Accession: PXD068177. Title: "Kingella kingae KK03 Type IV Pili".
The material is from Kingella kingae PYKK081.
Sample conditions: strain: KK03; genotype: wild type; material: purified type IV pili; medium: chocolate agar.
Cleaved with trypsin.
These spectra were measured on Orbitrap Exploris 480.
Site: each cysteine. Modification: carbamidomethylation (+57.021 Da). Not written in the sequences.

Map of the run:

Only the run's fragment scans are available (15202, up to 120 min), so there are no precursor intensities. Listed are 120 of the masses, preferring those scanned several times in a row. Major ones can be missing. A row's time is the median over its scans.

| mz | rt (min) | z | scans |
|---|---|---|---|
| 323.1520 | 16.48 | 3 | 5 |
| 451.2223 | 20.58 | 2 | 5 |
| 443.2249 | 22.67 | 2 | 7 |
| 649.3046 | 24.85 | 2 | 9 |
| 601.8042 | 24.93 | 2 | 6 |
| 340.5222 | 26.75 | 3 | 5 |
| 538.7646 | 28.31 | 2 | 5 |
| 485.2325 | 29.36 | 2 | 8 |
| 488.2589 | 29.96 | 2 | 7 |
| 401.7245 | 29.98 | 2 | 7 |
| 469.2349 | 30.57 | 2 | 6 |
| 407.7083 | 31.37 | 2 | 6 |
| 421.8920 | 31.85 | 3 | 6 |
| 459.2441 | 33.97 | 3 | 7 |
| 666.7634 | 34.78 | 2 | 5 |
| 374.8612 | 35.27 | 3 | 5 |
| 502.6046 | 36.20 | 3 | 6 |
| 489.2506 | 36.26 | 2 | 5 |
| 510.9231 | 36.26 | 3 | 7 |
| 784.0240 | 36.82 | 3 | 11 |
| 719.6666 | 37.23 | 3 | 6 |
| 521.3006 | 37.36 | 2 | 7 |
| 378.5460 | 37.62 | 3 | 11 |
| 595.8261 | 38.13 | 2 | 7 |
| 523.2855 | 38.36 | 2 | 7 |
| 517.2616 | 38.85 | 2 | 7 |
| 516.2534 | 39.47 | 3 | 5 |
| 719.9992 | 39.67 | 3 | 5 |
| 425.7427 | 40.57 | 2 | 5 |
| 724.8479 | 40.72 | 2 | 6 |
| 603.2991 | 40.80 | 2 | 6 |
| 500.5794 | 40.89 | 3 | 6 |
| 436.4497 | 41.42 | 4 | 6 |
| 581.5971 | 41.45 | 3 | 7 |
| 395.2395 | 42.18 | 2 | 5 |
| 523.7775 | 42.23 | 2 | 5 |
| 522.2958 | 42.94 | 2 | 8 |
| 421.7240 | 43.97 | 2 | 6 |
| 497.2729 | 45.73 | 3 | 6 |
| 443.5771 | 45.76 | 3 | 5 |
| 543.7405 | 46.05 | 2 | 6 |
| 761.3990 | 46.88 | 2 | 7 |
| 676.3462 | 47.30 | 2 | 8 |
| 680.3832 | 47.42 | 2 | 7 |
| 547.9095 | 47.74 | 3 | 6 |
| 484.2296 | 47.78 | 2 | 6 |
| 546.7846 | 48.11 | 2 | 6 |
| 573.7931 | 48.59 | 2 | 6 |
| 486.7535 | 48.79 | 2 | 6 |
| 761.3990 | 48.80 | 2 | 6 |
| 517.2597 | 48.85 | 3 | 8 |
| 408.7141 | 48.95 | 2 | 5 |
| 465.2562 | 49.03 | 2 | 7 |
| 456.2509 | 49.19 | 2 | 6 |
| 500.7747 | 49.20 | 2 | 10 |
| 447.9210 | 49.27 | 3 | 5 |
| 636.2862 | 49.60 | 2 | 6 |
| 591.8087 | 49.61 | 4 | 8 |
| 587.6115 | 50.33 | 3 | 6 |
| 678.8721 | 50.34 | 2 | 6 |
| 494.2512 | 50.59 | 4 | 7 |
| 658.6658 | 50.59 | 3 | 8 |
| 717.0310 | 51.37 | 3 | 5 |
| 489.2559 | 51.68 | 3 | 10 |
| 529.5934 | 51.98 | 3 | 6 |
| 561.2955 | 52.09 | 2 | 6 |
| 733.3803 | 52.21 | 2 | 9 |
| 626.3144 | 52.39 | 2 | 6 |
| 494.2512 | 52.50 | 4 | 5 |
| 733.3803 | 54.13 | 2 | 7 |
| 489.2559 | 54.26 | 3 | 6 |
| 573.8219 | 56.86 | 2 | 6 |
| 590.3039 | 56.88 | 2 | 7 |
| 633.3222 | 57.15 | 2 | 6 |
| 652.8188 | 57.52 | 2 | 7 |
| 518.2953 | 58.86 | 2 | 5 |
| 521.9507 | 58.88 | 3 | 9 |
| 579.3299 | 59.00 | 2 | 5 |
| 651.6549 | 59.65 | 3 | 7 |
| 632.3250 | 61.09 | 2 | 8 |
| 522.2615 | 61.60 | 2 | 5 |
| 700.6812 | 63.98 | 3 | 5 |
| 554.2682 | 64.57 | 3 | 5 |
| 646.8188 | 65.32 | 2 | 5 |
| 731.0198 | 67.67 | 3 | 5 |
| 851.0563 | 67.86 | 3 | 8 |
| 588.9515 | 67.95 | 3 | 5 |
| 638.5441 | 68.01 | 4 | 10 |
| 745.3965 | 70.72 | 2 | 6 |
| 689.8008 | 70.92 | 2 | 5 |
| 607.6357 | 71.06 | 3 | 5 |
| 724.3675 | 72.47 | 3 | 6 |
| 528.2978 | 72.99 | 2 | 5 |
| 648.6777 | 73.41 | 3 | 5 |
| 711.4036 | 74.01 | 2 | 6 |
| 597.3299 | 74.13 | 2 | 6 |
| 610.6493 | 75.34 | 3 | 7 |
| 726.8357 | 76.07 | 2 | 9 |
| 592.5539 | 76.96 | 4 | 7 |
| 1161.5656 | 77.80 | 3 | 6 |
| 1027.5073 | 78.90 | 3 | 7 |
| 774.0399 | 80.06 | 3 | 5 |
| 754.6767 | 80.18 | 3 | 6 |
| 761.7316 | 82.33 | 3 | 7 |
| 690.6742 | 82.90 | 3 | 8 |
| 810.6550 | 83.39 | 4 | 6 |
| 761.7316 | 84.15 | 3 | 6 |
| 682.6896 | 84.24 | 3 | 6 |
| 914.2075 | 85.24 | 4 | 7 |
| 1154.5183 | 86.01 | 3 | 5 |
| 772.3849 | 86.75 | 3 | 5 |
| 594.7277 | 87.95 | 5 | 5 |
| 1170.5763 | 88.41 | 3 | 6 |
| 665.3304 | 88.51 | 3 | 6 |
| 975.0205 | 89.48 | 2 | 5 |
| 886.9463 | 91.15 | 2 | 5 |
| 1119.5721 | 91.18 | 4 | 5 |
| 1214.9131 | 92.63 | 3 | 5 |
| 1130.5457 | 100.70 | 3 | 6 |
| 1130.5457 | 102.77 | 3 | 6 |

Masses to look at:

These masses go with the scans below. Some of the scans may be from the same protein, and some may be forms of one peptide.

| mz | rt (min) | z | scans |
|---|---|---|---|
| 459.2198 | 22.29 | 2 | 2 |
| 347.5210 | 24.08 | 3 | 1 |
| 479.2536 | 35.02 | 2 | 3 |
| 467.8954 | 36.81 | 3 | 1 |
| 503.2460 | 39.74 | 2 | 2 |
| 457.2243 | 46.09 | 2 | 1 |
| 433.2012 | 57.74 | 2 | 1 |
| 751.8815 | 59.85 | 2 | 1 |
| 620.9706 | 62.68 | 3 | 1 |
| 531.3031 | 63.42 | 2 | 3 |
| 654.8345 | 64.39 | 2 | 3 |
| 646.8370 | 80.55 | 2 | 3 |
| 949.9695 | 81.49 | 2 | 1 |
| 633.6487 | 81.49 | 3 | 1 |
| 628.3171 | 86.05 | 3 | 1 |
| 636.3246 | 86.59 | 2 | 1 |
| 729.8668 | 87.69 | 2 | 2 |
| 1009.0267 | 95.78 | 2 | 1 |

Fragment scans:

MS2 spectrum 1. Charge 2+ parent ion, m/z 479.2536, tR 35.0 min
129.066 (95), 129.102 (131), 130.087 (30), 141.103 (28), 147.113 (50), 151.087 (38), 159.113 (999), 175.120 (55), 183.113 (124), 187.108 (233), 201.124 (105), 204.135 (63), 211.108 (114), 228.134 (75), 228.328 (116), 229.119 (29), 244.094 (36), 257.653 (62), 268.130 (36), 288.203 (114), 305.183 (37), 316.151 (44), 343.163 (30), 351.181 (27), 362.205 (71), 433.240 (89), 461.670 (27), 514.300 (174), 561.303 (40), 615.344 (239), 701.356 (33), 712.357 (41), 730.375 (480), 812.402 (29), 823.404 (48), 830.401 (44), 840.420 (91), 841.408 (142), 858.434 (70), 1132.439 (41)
Best candidate: VQDTPELR
Confidence: secure
What each peak is: 175.120 = y1; 211.108 = b2-NH3; 228.134 = b2; 257.653 = y4(2+); 288.203 = y2; 343.163 = b3; 514.300 = y4; 615.344 = y5; 712.357 = y6-H2O; 730.375 = y6; 840.420 = y7-H2O; 841.408 = y7-NH3; 858.434 = y7

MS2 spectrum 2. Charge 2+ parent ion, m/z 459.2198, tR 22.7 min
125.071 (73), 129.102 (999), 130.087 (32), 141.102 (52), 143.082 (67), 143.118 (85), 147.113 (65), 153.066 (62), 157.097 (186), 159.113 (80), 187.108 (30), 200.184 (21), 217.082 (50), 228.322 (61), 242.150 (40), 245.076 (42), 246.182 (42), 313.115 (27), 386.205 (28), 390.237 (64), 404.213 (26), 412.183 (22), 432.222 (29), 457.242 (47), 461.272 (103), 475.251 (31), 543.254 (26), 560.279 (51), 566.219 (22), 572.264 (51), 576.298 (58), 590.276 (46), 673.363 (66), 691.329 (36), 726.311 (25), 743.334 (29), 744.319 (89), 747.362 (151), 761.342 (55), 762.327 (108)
Best candidate: DELQQER
Confidence: favoured
What each peak is: 217.082 = a2; 245.076 = b2; 432.222 = y3; 543.254 = y4-NH3; 560.279 = y4; 673.363 = y5

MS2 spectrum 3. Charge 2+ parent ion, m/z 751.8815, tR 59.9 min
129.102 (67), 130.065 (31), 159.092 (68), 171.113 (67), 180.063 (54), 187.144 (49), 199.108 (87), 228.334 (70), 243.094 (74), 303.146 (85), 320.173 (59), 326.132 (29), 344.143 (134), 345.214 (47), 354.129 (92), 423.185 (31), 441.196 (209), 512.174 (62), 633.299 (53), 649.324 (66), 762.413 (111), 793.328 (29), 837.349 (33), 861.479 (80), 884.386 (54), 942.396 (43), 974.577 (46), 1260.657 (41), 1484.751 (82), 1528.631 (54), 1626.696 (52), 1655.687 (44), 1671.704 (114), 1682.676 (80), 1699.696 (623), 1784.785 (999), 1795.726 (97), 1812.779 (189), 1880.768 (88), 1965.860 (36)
Best candidate: QNGNDLVLSVSNSR
Confidence: probable
What each peak is: 512.174 = b5-NH3; 649.324 = y6; 762.413 = y7; 861.479 = y8; 974.577 = y9; 1260.657 = y12

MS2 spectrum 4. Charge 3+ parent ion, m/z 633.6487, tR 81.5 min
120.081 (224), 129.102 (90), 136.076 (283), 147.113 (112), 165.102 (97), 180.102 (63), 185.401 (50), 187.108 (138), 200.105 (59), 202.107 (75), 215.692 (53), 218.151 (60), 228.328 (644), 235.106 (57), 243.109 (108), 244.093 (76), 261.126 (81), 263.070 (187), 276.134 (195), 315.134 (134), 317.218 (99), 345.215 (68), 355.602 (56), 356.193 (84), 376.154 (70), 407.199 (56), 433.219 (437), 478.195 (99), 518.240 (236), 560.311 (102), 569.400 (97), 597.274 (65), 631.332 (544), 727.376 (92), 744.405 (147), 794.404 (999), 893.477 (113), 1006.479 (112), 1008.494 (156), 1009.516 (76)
Best candidate: FQNQLLM(+15.99)DVYAQDVAK
Confidence: secure
What each peak is: 120.081 = immonium F; 129.102 = y1-H2O; 136.076 = immonium Y; 147.113 = y1; 200.105 = internal AQ; 218.151 = y2; 235.106 = internal YA; 243.109 = internal QN; 244.093 = internal QD; 261.126 = internal LM(+15.99); 263.070 = internal M(+15.99)D; 276.134 = b2; 317.218 = y3; 356.193 = internal NQL; 376.154 = internal LM(+15.99)D; 478.195 = internal YAQD; 518.240 = b4; 560.311 = y5; 631.332 = b5; 727.376 = b6-NH3; 744.405 = b6; 794.404 = y7; 893.477 = y8; 1006.479 = b8; 1008.494 = y9

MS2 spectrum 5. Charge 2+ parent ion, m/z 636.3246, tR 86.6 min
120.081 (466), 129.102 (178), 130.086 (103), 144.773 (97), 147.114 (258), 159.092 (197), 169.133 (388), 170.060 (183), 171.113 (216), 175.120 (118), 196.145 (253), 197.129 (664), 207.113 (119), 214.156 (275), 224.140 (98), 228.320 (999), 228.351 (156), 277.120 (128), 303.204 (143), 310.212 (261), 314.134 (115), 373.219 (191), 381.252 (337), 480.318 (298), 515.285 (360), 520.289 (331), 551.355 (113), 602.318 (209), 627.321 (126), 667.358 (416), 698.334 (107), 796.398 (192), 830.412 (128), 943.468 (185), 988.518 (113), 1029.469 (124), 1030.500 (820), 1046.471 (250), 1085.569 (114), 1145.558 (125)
Best candidate: QLSFEFFPTR
Confidence: secure
What each peak is: 120.081 = immonium F; 175.120 = y1; 214.156 = a2; 224.140 = b2-H2O; 373.219 = y3; 520.289 = y4; 627.321 = precursor-H2O(2+); 667.358 = y5; 796.398 = y6; 943.468 = y7; 1030.500 = y8
Further peaks fit a co-eluting peptide: LGIPVIAVVDTNNSPDGVK [z=3] - 147.114 = y1; 171.113 = b2; 303.204 = y3; 381.252 = b4; 480.318 = b5; 515.285 = y5; 602.318 = y6; 1046.471 = y10

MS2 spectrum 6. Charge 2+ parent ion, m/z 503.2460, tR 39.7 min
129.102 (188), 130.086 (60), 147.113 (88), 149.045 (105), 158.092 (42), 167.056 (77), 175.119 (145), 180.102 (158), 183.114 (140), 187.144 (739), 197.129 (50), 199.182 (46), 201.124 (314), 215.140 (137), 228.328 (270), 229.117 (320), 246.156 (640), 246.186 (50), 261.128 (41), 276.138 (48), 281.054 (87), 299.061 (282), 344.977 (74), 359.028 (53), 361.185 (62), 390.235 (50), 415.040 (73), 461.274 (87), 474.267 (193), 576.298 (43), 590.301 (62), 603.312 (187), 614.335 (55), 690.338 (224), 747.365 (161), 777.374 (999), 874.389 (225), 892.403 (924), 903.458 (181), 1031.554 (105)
Best candidate: IDSSELDAR
Confidence: secure
What each peak is: 158.092 = y1-NH3; 175.119 = y1; 201.124 = a2; 229.117 = b2; 246.156 = y2; 361.185 = y3; 474.267 = y4; 603.312 = y5; 690.338 = y6; 777.374 = y7; 874.389 = y8-H2O; 892.403 = y8
Further peaks fit a co-eluting peptide: TLIM(+15.99)KGVGNDAGSVK [z=3] - 147.113 = y1; 215.140 = b2; 390.235 = y4; 461.274 = y5; 576.298 = y6; 747.365 = y8; 903.458 = y10; 1031.554 = y11

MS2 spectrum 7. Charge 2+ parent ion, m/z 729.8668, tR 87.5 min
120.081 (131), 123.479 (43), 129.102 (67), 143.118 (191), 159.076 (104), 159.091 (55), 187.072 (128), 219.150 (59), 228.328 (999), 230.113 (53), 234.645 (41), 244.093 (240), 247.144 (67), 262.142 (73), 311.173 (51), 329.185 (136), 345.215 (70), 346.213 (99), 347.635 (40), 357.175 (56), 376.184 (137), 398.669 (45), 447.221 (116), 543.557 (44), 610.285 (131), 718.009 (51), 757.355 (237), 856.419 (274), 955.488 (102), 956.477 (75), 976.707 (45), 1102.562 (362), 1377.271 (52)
Best candidate: GEGIFVVFYANDK
Confidence: secure
What each peak is: 120.081 = immonium F; 129.102 = y1-H2O; 159.076 = a2; 187.072 = b2; 219.150 = internal FV-CO; 244.093 = b3; 247.144 = internal FV; 262.142 = y2; 329.185 = a4; 346.213 = internal FVV; 357.175 = b4; 376.184 = y3; 447.221 = y4; 610.285 = y5; 757.355 = y6; 856.419 = y7; 955.488 = y8; 1102.562 = y9

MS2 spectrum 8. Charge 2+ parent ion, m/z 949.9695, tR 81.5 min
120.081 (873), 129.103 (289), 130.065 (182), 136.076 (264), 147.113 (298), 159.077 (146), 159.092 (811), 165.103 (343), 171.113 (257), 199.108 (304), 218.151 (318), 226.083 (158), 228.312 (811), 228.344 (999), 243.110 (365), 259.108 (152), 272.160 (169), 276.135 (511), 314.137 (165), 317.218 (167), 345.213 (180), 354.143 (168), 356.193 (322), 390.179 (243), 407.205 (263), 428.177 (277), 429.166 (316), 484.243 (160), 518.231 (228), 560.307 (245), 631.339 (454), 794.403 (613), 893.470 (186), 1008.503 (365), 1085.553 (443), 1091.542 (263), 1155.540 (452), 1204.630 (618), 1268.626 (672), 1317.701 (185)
The same neutral mass as scan 4, in a different charge state and at about the same time. Recurring here: that scan's b4, y1, y2, y3, y5, y7, y8 and y9.
Best candidate: FQNQLLM(+15.99)DVYAQDVAK
Confidence: secure
What each peak is: 120.081 = immonium F; 129.103 = y1-H2O; 136.076 = immonium Y; 147.113 = y1; 171.113 = internal VA; 218.151 = y2; 243.110 = internal QN; 259.108 = b2-NH3; 276.135 = b2; 317.218 = y3; 356.193 = internal NQL; 390.179 = b3; 518.231 = b4; 560.307 = y5; 631.339 = y6; 794.403 = y7; 893.470 = y8; 1008.503 = y9; 1091.542 = y10-CH4SO; 1155.540 = y10; 1204.630 = y11-CH4SO; 1268.626 = y11; 1317.701 = y12-CH4SO

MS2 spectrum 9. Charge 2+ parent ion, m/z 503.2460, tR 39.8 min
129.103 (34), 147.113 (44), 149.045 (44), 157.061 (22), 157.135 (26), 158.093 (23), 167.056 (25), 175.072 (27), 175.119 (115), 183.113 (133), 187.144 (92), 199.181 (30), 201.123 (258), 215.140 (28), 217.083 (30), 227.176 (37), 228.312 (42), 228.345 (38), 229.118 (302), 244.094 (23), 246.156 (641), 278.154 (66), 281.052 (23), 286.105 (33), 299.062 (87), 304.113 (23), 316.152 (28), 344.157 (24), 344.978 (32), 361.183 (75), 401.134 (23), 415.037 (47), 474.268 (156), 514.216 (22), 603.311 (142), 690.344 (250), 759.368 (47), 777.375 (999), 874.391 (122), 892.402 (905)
Same precursor as scan 6 and at about the same time. Recurring here: that scan's y1, y2, y3, y4, y5, y6, y7 and y8.
Best candidate: IDSSELDAR
Confidence: secure
What each peak is: 157.061 = internal SS-H2O; 158.093 = y1-NH3; 175.072 = internal SS; 175.119 = y1; 201.123 = a2; 217.083 = internal SE; 229.118 = b2; 246.156 = y2; 286.105 = internal SSE-H2O; 304.113 = internal SSE; 316.152 = b3; 344.157 = y3-NH3; 361.183 = y3; 474.268 = y4; 514.216 = b5-H2O; 603.311 = y5; 690.344 = y6; 759.368 = y7-H2O; 777.375 = y7; 874.391 = y8-H2O; 892.402 = y8

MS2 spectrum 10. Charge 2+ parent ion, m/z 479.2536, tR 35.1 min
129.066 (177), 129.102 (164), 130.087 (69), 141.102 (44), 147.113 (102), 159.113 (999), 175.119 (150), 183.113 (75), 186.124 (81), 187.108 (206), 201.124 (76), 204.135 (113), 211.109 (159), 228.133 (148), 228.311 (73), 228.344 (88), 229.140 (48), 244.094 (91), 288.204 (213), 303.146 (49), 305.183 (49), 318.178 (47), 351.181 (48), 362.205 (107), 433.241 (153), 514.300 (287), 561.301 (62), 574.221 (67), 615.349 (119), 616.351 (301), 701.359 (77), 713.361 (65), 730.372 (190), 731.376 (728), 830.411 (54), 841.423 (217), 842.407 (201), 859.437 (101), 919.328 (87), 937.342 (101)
Same precursor as scan 1 and at about the same time. Shared peaks include that scan's b2, y1, y2, y4, y5 and y6.
Best candidate: VQDTPELR
Confidence: secure
What each peak is: 175.119 = y1; 211.109 = b2-NH3; 228.133 = b2; 288.204 = y2; 514.300 = y4; 615.349 = y5; 730.372 = y6

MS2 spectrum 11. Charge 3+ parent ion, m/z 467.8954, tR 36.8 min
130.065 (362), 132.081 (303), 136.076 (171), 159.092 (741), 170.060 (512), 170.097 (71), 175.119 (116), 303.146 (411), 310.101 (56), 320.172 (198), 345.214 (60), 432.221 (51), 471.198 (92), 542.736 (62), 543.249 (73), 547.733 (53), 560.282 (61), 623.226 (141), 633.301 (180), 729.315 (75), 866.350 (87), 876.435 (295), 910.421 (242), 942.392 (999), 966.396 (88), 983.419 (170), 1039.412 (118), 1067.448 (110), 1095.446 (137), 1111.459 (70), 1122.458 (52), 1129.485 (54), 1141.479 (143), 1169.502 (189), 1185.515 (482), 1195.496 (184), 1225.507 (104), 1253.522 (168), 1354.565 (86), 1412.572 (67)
Best candidate: DNVRDELQQER
Confidence: probable
What each peak is: 175.119 = y1; 432.221 = y3; 543.249 = y4-NH3; 560.282 = y4; 729.315 = b6

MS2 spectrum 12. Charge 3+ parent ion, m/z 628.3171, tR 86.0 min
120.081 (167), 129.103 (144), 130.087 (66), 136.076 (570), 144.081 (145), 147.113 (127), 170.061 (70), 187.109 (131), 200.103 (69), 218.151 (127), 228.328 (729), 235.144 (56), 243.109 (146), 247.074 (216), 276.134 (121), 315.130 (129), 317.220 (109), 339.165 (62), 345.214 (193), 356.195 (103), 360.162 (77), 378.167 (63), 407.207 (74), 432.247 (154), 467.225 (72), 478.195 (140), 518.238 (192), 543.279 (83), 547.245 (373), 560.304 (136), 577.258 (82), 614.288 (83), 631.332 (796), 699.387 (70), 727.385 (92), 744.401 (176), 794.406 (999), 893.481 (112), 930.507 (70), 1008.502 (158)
Against scan 4, this peptide measures about 15.99 Da lighter. Shared peaks include that scan's b6, y1, y2, y3, y5, y7, y8 and y9.
Best candidate: FQNQLLMDVYAQDVAK
Confidence: secure
What each peak is: 120.081 = immonium F; 129.103 = y1-H2O; 130.087 = y1-NH3; 136.076 = immonium Y; 147.113 = y1; 200.103 = internal AQ; 218.151 = y2; 243.109 = internal QN; 247.074 = internal MD; 276.134 = b2; 315.130 = internal AQD; 317.220 = y3; 356.195 = internal NQL; 360.162 = internal LMD; 378.167 = internal DVY; 432.247 = y4; 478.195 = internal YAQD; 518.238 = b4; 543.279 = y5-NH3; 560.304 = y5; 614.288 = b5-NH3; 727.385 = b6-NH3; 744.401 = b6; 794.406 = y7; 893.481 = y8; 1008.502 = y9

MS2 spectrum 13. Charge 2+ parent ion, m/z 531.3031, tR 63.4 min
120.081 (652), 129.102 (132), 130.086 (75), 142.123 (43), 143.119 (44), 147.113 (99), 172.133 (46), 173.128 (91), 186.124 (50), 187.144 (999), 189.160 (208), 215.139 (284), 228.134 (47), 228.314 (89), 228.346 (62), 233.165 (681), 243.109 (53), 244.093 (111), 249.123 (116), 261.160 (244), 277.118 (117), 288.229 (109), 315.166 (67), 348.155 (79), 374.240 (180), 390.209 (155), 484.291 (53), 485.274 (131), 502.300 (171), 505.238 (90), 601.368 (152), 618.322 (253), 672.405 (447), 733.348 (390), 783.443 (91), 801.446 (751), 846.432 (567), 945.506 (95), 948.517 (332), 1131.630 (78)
Best candidate: IFEAVQNLK
Confidence: secure
What each peak is: 120.081 = immonium F; 129.102 = y1-H2O; 130.086 = y1-NH3; 147.113 = y1; 228.134 = internal VQ; 233.165 = a2; 243.109 = internal QN; 249.123 = internal FE-CO; 261.160 = b2; 277.118 = internal FE; 348.155 = internal FEA; 374.240 = y3; 390.209 = b3; 484.291 = y4-H2O; 485.274 = y4-NH3; 502.300 = y4; 601.368 = y5; 672.405 = y6; 783.443 = y7-H2O; 801.446 = y7; 948.517 = y8
Further peaks fit a co-eluting peptide: TLLDIDNTR [z=2] - 215.139 = b2; 505.238 = y4; 618.322 = y5; 733.348 = y6; 846.432 = y7

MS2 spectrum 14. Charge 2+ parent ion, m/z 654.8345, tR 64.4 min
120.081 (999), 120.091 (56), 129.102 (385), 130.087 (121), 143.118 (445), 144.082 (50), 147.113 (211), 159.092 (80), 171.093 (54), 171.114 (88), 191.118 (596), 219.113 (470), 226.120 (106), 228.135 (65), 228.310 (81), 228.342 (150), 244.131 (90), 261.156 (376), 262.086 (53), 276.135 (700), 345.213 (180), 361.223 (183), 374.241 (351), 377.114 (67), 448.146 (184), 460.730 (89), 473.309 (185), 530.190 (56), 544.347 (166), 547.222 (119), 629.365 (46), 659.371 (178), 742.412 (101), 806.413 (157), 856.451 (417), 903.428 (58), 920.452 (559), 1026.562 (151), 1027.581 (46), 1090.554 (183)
Best candidate: FAGINM(+15.99)DAVLNK
Confidence: secure
What each peak is: 120.081 = immonium F; 129.102 = y1-H2O; 130.087 = y1-NH3; 143.118 = internal GI-CO; 147.113 = y1; 171.114 = internal GI; 191.118 = a2; 219.113 = b2; 228.135 = internal IN; 244.131 = y2-NH3; 261.156 = y2; 262.086 = internal NM(+15.99); 276.135 = b3; 374.241 = y3; 377.114 = internal NM(+15.99)D; 460.730 = y8(2+); 473.309 = y4; 544.347 = y5; 659.371 = y6; 742.412 = y7-CH4SO; 806.413 = y7; 856.451 = y8-CH4SO; 903.428 = y8-NH3; 920.452 = y8; 1026.562 = y10-CH4SO; 1090.554 = y10

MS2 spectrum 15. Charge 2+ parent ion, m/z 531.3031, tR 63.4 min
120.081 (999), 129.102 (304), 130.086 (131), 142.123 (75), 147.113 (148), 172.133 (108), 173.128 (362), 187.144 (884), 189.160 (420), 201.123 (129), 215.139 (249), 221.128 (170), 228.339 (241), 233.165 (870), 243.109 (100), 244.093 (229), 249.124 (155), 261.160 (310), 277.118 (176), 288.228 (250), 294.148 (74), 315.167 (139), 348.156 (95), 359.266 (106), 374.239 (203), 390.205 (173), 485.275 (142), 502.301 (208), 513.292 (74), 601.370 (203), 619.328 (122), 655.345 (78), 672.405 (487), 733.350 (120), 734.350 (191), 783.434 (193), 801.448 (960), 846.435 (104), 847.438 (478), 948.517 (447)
The same precursor as scan 13 and at about the same time. The peaks in common include that scan's b3, y1, y3, y4, y5, y6, y7 and y8.
Best candidate: IFEAVQNLK
Confidence: secure
What each peak is: 120.081 = immonium F; 129.102 = y1-H2O; 130.086 = y1-NH3; 147.113 = y1; 233.165 = a2; 243.109 = internal QN; 249.124 = internal FE-CO; 261.160 = b2; 277.118 = internal FE; 348.156 = internal FEA; 374.239 = y3; 390.205 = b3; 485.275 = y4-NH3; 502.301 = y4; 601.370 = y5; 672.405 = y6; 783.434 = y7-H2O; 801.448 = y7; 948.517 = y8

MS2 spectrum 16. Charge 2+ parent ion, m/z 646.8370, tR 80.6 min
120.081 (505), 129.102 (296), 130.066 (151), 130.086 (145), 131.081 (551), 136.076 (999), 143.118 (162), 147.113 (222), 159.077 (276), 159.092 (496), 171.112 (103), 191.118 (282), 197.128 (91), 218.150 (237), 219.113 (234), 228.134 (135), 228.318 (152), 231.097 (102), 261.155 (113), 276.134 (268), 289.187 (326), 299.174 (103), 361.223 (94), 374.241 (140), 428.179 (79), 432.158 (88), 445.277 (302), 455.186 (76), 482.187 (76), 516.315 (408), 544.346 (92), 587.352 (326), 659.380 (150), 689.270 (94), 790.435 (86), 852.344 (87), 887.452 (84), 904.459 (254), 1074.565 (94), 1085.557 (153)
Compared with scan 14, this peptide measures about 16.00 Da lighter. Shared peaks include that scan's b2, b3, y1, y2, y3, y5 and y6. Moved by the same mass: that scan's y8 to 904.459, y10 to 1074.565.
Best candidate: FAGINMDAVLNK
Confidence: secure
What each peak is: 120.081 = immonium F; 129.102 = y1-H2O; 130.086 = y1-NH3; 147.113 = y1; 191.118 = a2; 219.113 = b2; 261.155 = y2; 276.134 = b3; 374.241 = y3; 432.158 = internal NMDA; 544.346 = y5; 659.380 = y6; 904.459 = y8; 1074.565 = y10

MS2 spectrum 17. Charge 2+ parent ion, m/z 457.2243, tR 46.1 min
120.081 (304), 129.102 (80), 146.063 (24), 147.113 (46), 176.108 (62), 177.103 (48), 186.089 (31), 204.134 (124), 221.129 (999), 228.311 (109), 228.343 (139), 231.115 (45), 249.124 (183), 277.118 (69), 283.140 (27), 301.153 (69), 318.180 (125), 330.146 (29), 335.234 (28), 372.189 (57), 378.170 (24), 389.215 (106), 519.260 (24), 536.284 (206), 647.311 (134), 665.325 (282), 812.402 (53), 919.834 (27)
Best candidate: TFEFANGK
Confidence: secure
What each peak is: 120.081 = immonium F; 129.102 = y1-H2O; 147.113 = y1; 186.089 = internal AN; 204.134 = y2; 221.129 = a2; 231.115 = b2-H2O; 249.124 = b2; 277.118 = internal FE; 301.153 = y3-NH3; 318.180 = y3; 372.189 = y4-NH3; 378.170 = b3; 389.215 = y4; 519.260 = y5-NH3; 536.284 = y5; 647.311 = y6-H2O; 665.325 = y6; 812.402 = y7

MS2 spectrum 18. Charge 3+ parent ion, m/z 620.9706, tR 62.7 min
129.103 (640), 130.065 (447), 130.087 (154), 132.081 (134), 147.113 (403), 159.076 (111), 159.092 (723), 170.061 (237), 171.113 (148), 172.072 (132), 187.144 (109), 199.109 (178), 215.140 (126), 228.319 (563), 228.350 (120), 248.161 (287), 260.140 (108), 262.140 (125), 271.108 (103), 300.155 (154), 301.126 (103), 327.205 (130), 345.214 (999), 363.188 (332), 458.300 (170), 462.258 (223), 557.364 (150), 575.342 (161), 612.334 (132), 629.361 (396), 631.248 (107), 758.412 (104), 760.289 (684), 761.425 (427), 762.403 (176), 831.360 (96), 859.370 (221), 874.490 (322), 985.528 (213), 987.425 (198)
Best candidate: YHNTDEVQLGEIVTDK
Confidence: secure
What each peak is: 129.103 = y1-H2O; 130.087 = y1-NH3; 147.113 = y1; 262.140 = y2; 300.155 = internal LGE; 301.126 = b2; 363.188 = y3; 462.258 = y4; 575.342 = y5; 631.248 = b5; 760.289 = b6; 831.360 = a7; 859.370 = b7; 874.490 = y8; 985.528 = y9-NH3; 987.425 = b8

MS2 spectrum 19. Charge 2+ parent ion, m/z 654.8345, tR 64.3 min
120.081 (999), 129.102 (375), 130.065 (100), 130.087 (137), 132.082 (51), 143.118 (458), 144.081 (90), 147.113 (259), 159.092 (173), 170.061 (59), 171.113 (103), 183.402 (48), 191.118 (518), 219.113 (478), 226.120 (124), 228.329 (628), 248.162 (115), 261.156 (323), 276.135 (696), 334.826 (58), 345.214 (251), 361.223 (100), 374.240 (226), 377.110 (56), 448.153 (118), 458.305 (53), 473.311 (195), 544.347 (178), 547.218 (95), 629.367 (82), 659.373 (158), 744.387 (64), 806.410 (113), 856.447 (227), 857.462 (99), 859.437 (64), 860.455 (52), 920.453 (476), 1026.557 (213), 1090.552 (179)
The same precursor as scan 14 and at about the same time. Shared peaks include that scan's y2, y3, y4, y5, y6, y7, y8 and y10.
Best candidate: FAGINM(+15.99)DAVLNK
Confidence: secure
What each peak is: 120.081 = immonium F; 129.102 = y1-H2O; 130.087 = y1-NH3; 143.118 = internal GI-CO; 147.113 = y1; 171.113 = internal GI; 191.118 = a2; 219.113 = b2; 261.156 = y2; 276.135 = b3; 374.240 = y3; 377.110 = internal NM(+15.99)D; 448.153 = internal NM(+15.99)DA; 473.311 = y4; 544.347 = y5; 659.373 = y6; 806.410 = y7; 920.453 = y8; 1026.557 = y10-CH4SO; 1090.552 = y10

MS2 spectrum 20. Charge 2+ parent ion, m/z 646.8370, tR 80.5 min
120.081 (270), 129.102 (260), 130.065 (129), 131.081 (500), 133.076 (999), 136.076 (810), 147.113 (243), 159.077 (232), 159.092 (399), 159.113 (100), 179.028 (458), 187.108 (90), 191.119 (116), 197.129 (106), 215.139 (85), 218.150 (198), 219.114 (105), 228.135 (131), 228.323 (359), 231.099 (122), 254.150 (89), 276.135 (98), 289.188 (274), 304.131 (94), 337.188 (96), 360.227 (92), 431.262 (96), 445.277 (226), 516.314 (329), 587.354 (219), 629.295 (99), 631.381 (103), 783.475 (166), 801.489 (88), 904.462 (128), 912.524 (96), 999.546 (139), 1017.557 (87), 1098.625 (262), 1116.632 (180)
The same precursor as scan 16 and at about the same time. Shared peaks include scan 16's b2, b3, y1 and y8.
Best candidate: FAGINMDAVLNK
Confidence: probable
What each peak is: 120.081 = immonium F; 129.102 = y1-H2O; 147.113 = y1; 191.119 = a2; 219.114 = b2; 276.135 = b3; 904.462 = y8; 999.546 = y9-H2O; 1017.557 = y9

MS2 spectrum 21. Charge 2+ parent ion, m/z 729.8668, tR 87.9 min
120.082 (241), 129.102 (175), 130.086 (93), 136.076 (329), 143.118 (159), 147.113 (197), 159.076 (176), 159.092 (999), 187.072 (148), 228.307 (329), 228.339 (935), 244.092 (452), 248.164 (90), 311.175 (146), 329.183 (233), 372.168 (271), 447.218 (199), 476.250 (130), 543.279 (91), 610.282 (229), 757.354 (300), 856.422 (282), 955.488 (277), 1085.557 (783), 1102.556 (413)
Same precursor as scan 7 and at about the same time. Recurring here: that scan's b2, b3, y4, y5, y6, y7, y8 and y9.
Best candidate: GEGIFVVFYANDK
Confidence: secure
What each peak is: 120.082 = immonium F; 129.102 = y1-H2O; 130.086 = y1-NH3; 136.076 = immonium Y; 147.113 = y1; 159.076 = a2; 187.072 = b2; 244.092 = b3; 447.218 = y4; 610.282 = y5; 757.354 = y6; 856.422 = y7; 955.488 = y8; 1102.556 = y9

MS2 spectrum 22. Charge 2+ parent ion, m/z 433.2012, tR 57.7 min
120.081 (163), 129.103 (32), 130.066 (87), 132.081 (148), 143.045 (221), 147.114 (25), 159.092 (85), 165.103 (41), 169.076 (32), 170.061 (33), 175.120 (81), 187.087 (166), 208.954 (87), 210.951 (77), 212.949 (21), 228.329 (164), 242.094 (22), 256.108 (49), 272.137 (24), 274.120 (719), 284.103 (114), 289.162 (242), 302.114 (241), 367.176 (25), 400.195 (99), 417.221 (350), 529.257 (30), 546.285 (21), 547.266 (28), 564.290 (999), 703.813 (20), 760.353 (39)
Best candidate: DWFQGGR
Confidence: secure
What each peak is: 120.081 = immonium F; 159.092 = immonium W; 175.120 = y1; 272.137 = y3-NH3; 274.120 = a2; 284.103 = b2-H2O; 289.162 = y3; 302.114 = b2; 367.176 = y6-NH3(2+); 400.195 = y4-NH3; 417.221 = y4; 547.266 = y5-NH3; 564.290 = y5

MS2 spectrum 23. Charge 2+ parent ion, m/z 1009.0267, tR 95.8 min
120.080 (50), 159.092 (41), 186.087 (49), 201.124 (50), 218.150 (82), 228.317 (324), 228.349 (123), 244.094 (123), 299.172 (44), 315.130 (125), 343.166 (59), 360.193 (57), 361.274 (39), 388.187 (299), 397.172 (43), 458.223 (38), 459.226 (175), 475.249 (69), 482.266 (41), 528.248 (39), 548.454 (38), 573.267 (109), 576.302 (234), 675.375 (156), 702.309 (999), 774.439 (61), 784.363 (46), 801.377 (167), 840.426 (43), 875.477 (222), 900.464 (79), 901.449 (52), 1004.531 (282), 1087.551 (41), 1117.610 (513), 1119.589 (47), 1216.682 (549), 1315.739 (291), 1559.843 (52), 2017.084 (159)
Best candidate: (-17.03)-QYIANEVVLETVVTQEAK
Confidence: secure
What each peak is: 186.087 = internal AN; 201.124 = y2-NH3; 218.150 = y2; 244.094 = internal NE; 299.172 = internal IAN; 315.130 = internal ANE; 360.193 = a3; 388.187 = b3; 458.223 = y4-NH3; 459.226 = b4; 475.249 = y4; 573.267 = b5; 576.302 = y5; 675.375 = y6; 702.309 = b6; 774.439 = y7; 784.363 = b7-NH3; 801.377 = b7; 875.477 = y8; 1004.531 = y9; 1117.610 = y10; 1216.682 = y11; 1315.739 = y12

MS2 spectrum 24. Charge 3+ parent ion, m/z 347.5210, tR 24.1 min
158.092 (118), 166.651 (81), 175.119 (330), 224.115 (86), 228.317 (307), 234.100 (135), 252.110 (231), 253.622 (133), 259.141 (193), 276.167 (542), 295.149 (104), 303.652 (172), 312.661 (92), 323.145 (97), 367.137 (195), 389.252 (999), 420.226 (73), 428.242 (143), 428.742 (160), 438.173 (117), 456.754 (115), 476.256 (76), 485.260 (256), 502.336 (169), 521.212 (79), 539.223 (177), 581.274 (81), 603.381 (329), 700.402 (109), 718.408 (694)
Best candidate: AGGHDTIITR
Confidence: secure
What each peak is: 158.092 = a3; 175.119 = y1; 252.110 = internal GGH; 259.141 = y2-NH3; 276.167 = y2; 295.149 = a4; 323.145 = b4; 367.137 = internal GGHD; 389.252 = y3; 428.242 = y7(2+); 438.173 = b5; 456.754 = y8(2+); 476.256 = y9-H2O(2+); 485.260 = y9(2+); 502.336 = y4; 521.212 = b6-H2O; 539.223 = b6; 603.381 = y5; 700.402 = y6-H2O; 718.408 = y6

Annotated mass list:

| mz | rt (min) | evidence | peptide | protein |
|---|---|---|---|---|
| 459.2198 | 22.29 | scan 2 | DELQQER (uncertain) | cbf2, if the peptide is right |
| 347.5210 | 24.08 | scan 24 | AGGHDTIITR | Serralysin (A0AAX2J4U5) |
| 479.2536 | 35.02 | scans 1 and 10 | VQDTPELR | cbf2 |
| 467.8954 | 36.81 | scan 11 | DNVRDELQQER | cbf2 |
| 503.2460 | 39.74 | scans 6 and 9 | IDSSELDAR | cbf2 |
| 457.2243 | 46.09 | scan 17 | TFEFANGK | Serralysin (A0AAX2J4U5) |
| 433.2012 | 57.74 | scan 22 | DWFQGGR | Serralysin (A0AAX2J4U5) |
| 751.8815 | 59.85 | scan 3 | QNGNDLVLSVSNSR | Serralysin (A0AAX2J4U5) |
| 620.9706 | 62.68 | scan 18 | YHNTDEVQLGEIVTDK | cbf2 |
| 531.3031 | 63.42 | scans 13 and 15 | IFEAVQNLK | cbf2 |
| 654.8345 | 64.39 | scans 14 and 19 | FAGINM(+15.99)DAVLNK | Serralysin (A0AAX2J4U5) |
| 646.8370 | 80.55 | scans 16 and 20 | FAGINMDAVLNK | Serralysin (A0AAX2J4U5) |
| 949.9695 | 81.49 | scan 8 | FQNQLLM(+15.99)DVYAQDVAK | cbf2 |
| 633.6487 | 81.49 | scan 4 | FQNQLLM(+15.99)DVYAQDVAK | cbf2 |
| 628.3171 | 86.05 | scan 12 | FQNQLLMDVYAQDVAK | cbf2 |
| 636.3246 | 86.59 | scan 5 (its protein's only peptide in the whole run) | QLSFEFFPTR | metF (rests on one peptide) |
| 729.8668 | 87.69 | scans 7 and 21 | GEGIFVVFYANDK | cbf2 |
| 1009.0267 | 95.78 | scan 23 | (-17.03)-QYIANEVVLETVVTQEAK | cbf2 |

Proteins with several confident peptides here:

- Scans 1, 4, 6, 7, 8, 9, 10, 11, 12, 13, 15, 18, 21 and 23: 8 peptides of peptidylprolyl isomerase (cbf2, A0AAX2J2Y4). These scans cover residues 32-40, 52-77, 116-131, 151-166, 219-227, 238-250 and 263-273 of its 293 residues. Scan 2 may belong here too.
- Scans 3, 14, 16, 17, 19, 20, 22 and 24: 5 peptides of Serralysin (NCTC10529_01671, A0AAX2J4U5). These scans cover residues 988-997, 1006-1017, 1023-1036, 1043-1049 and 1054-1061 of its 1113 residues.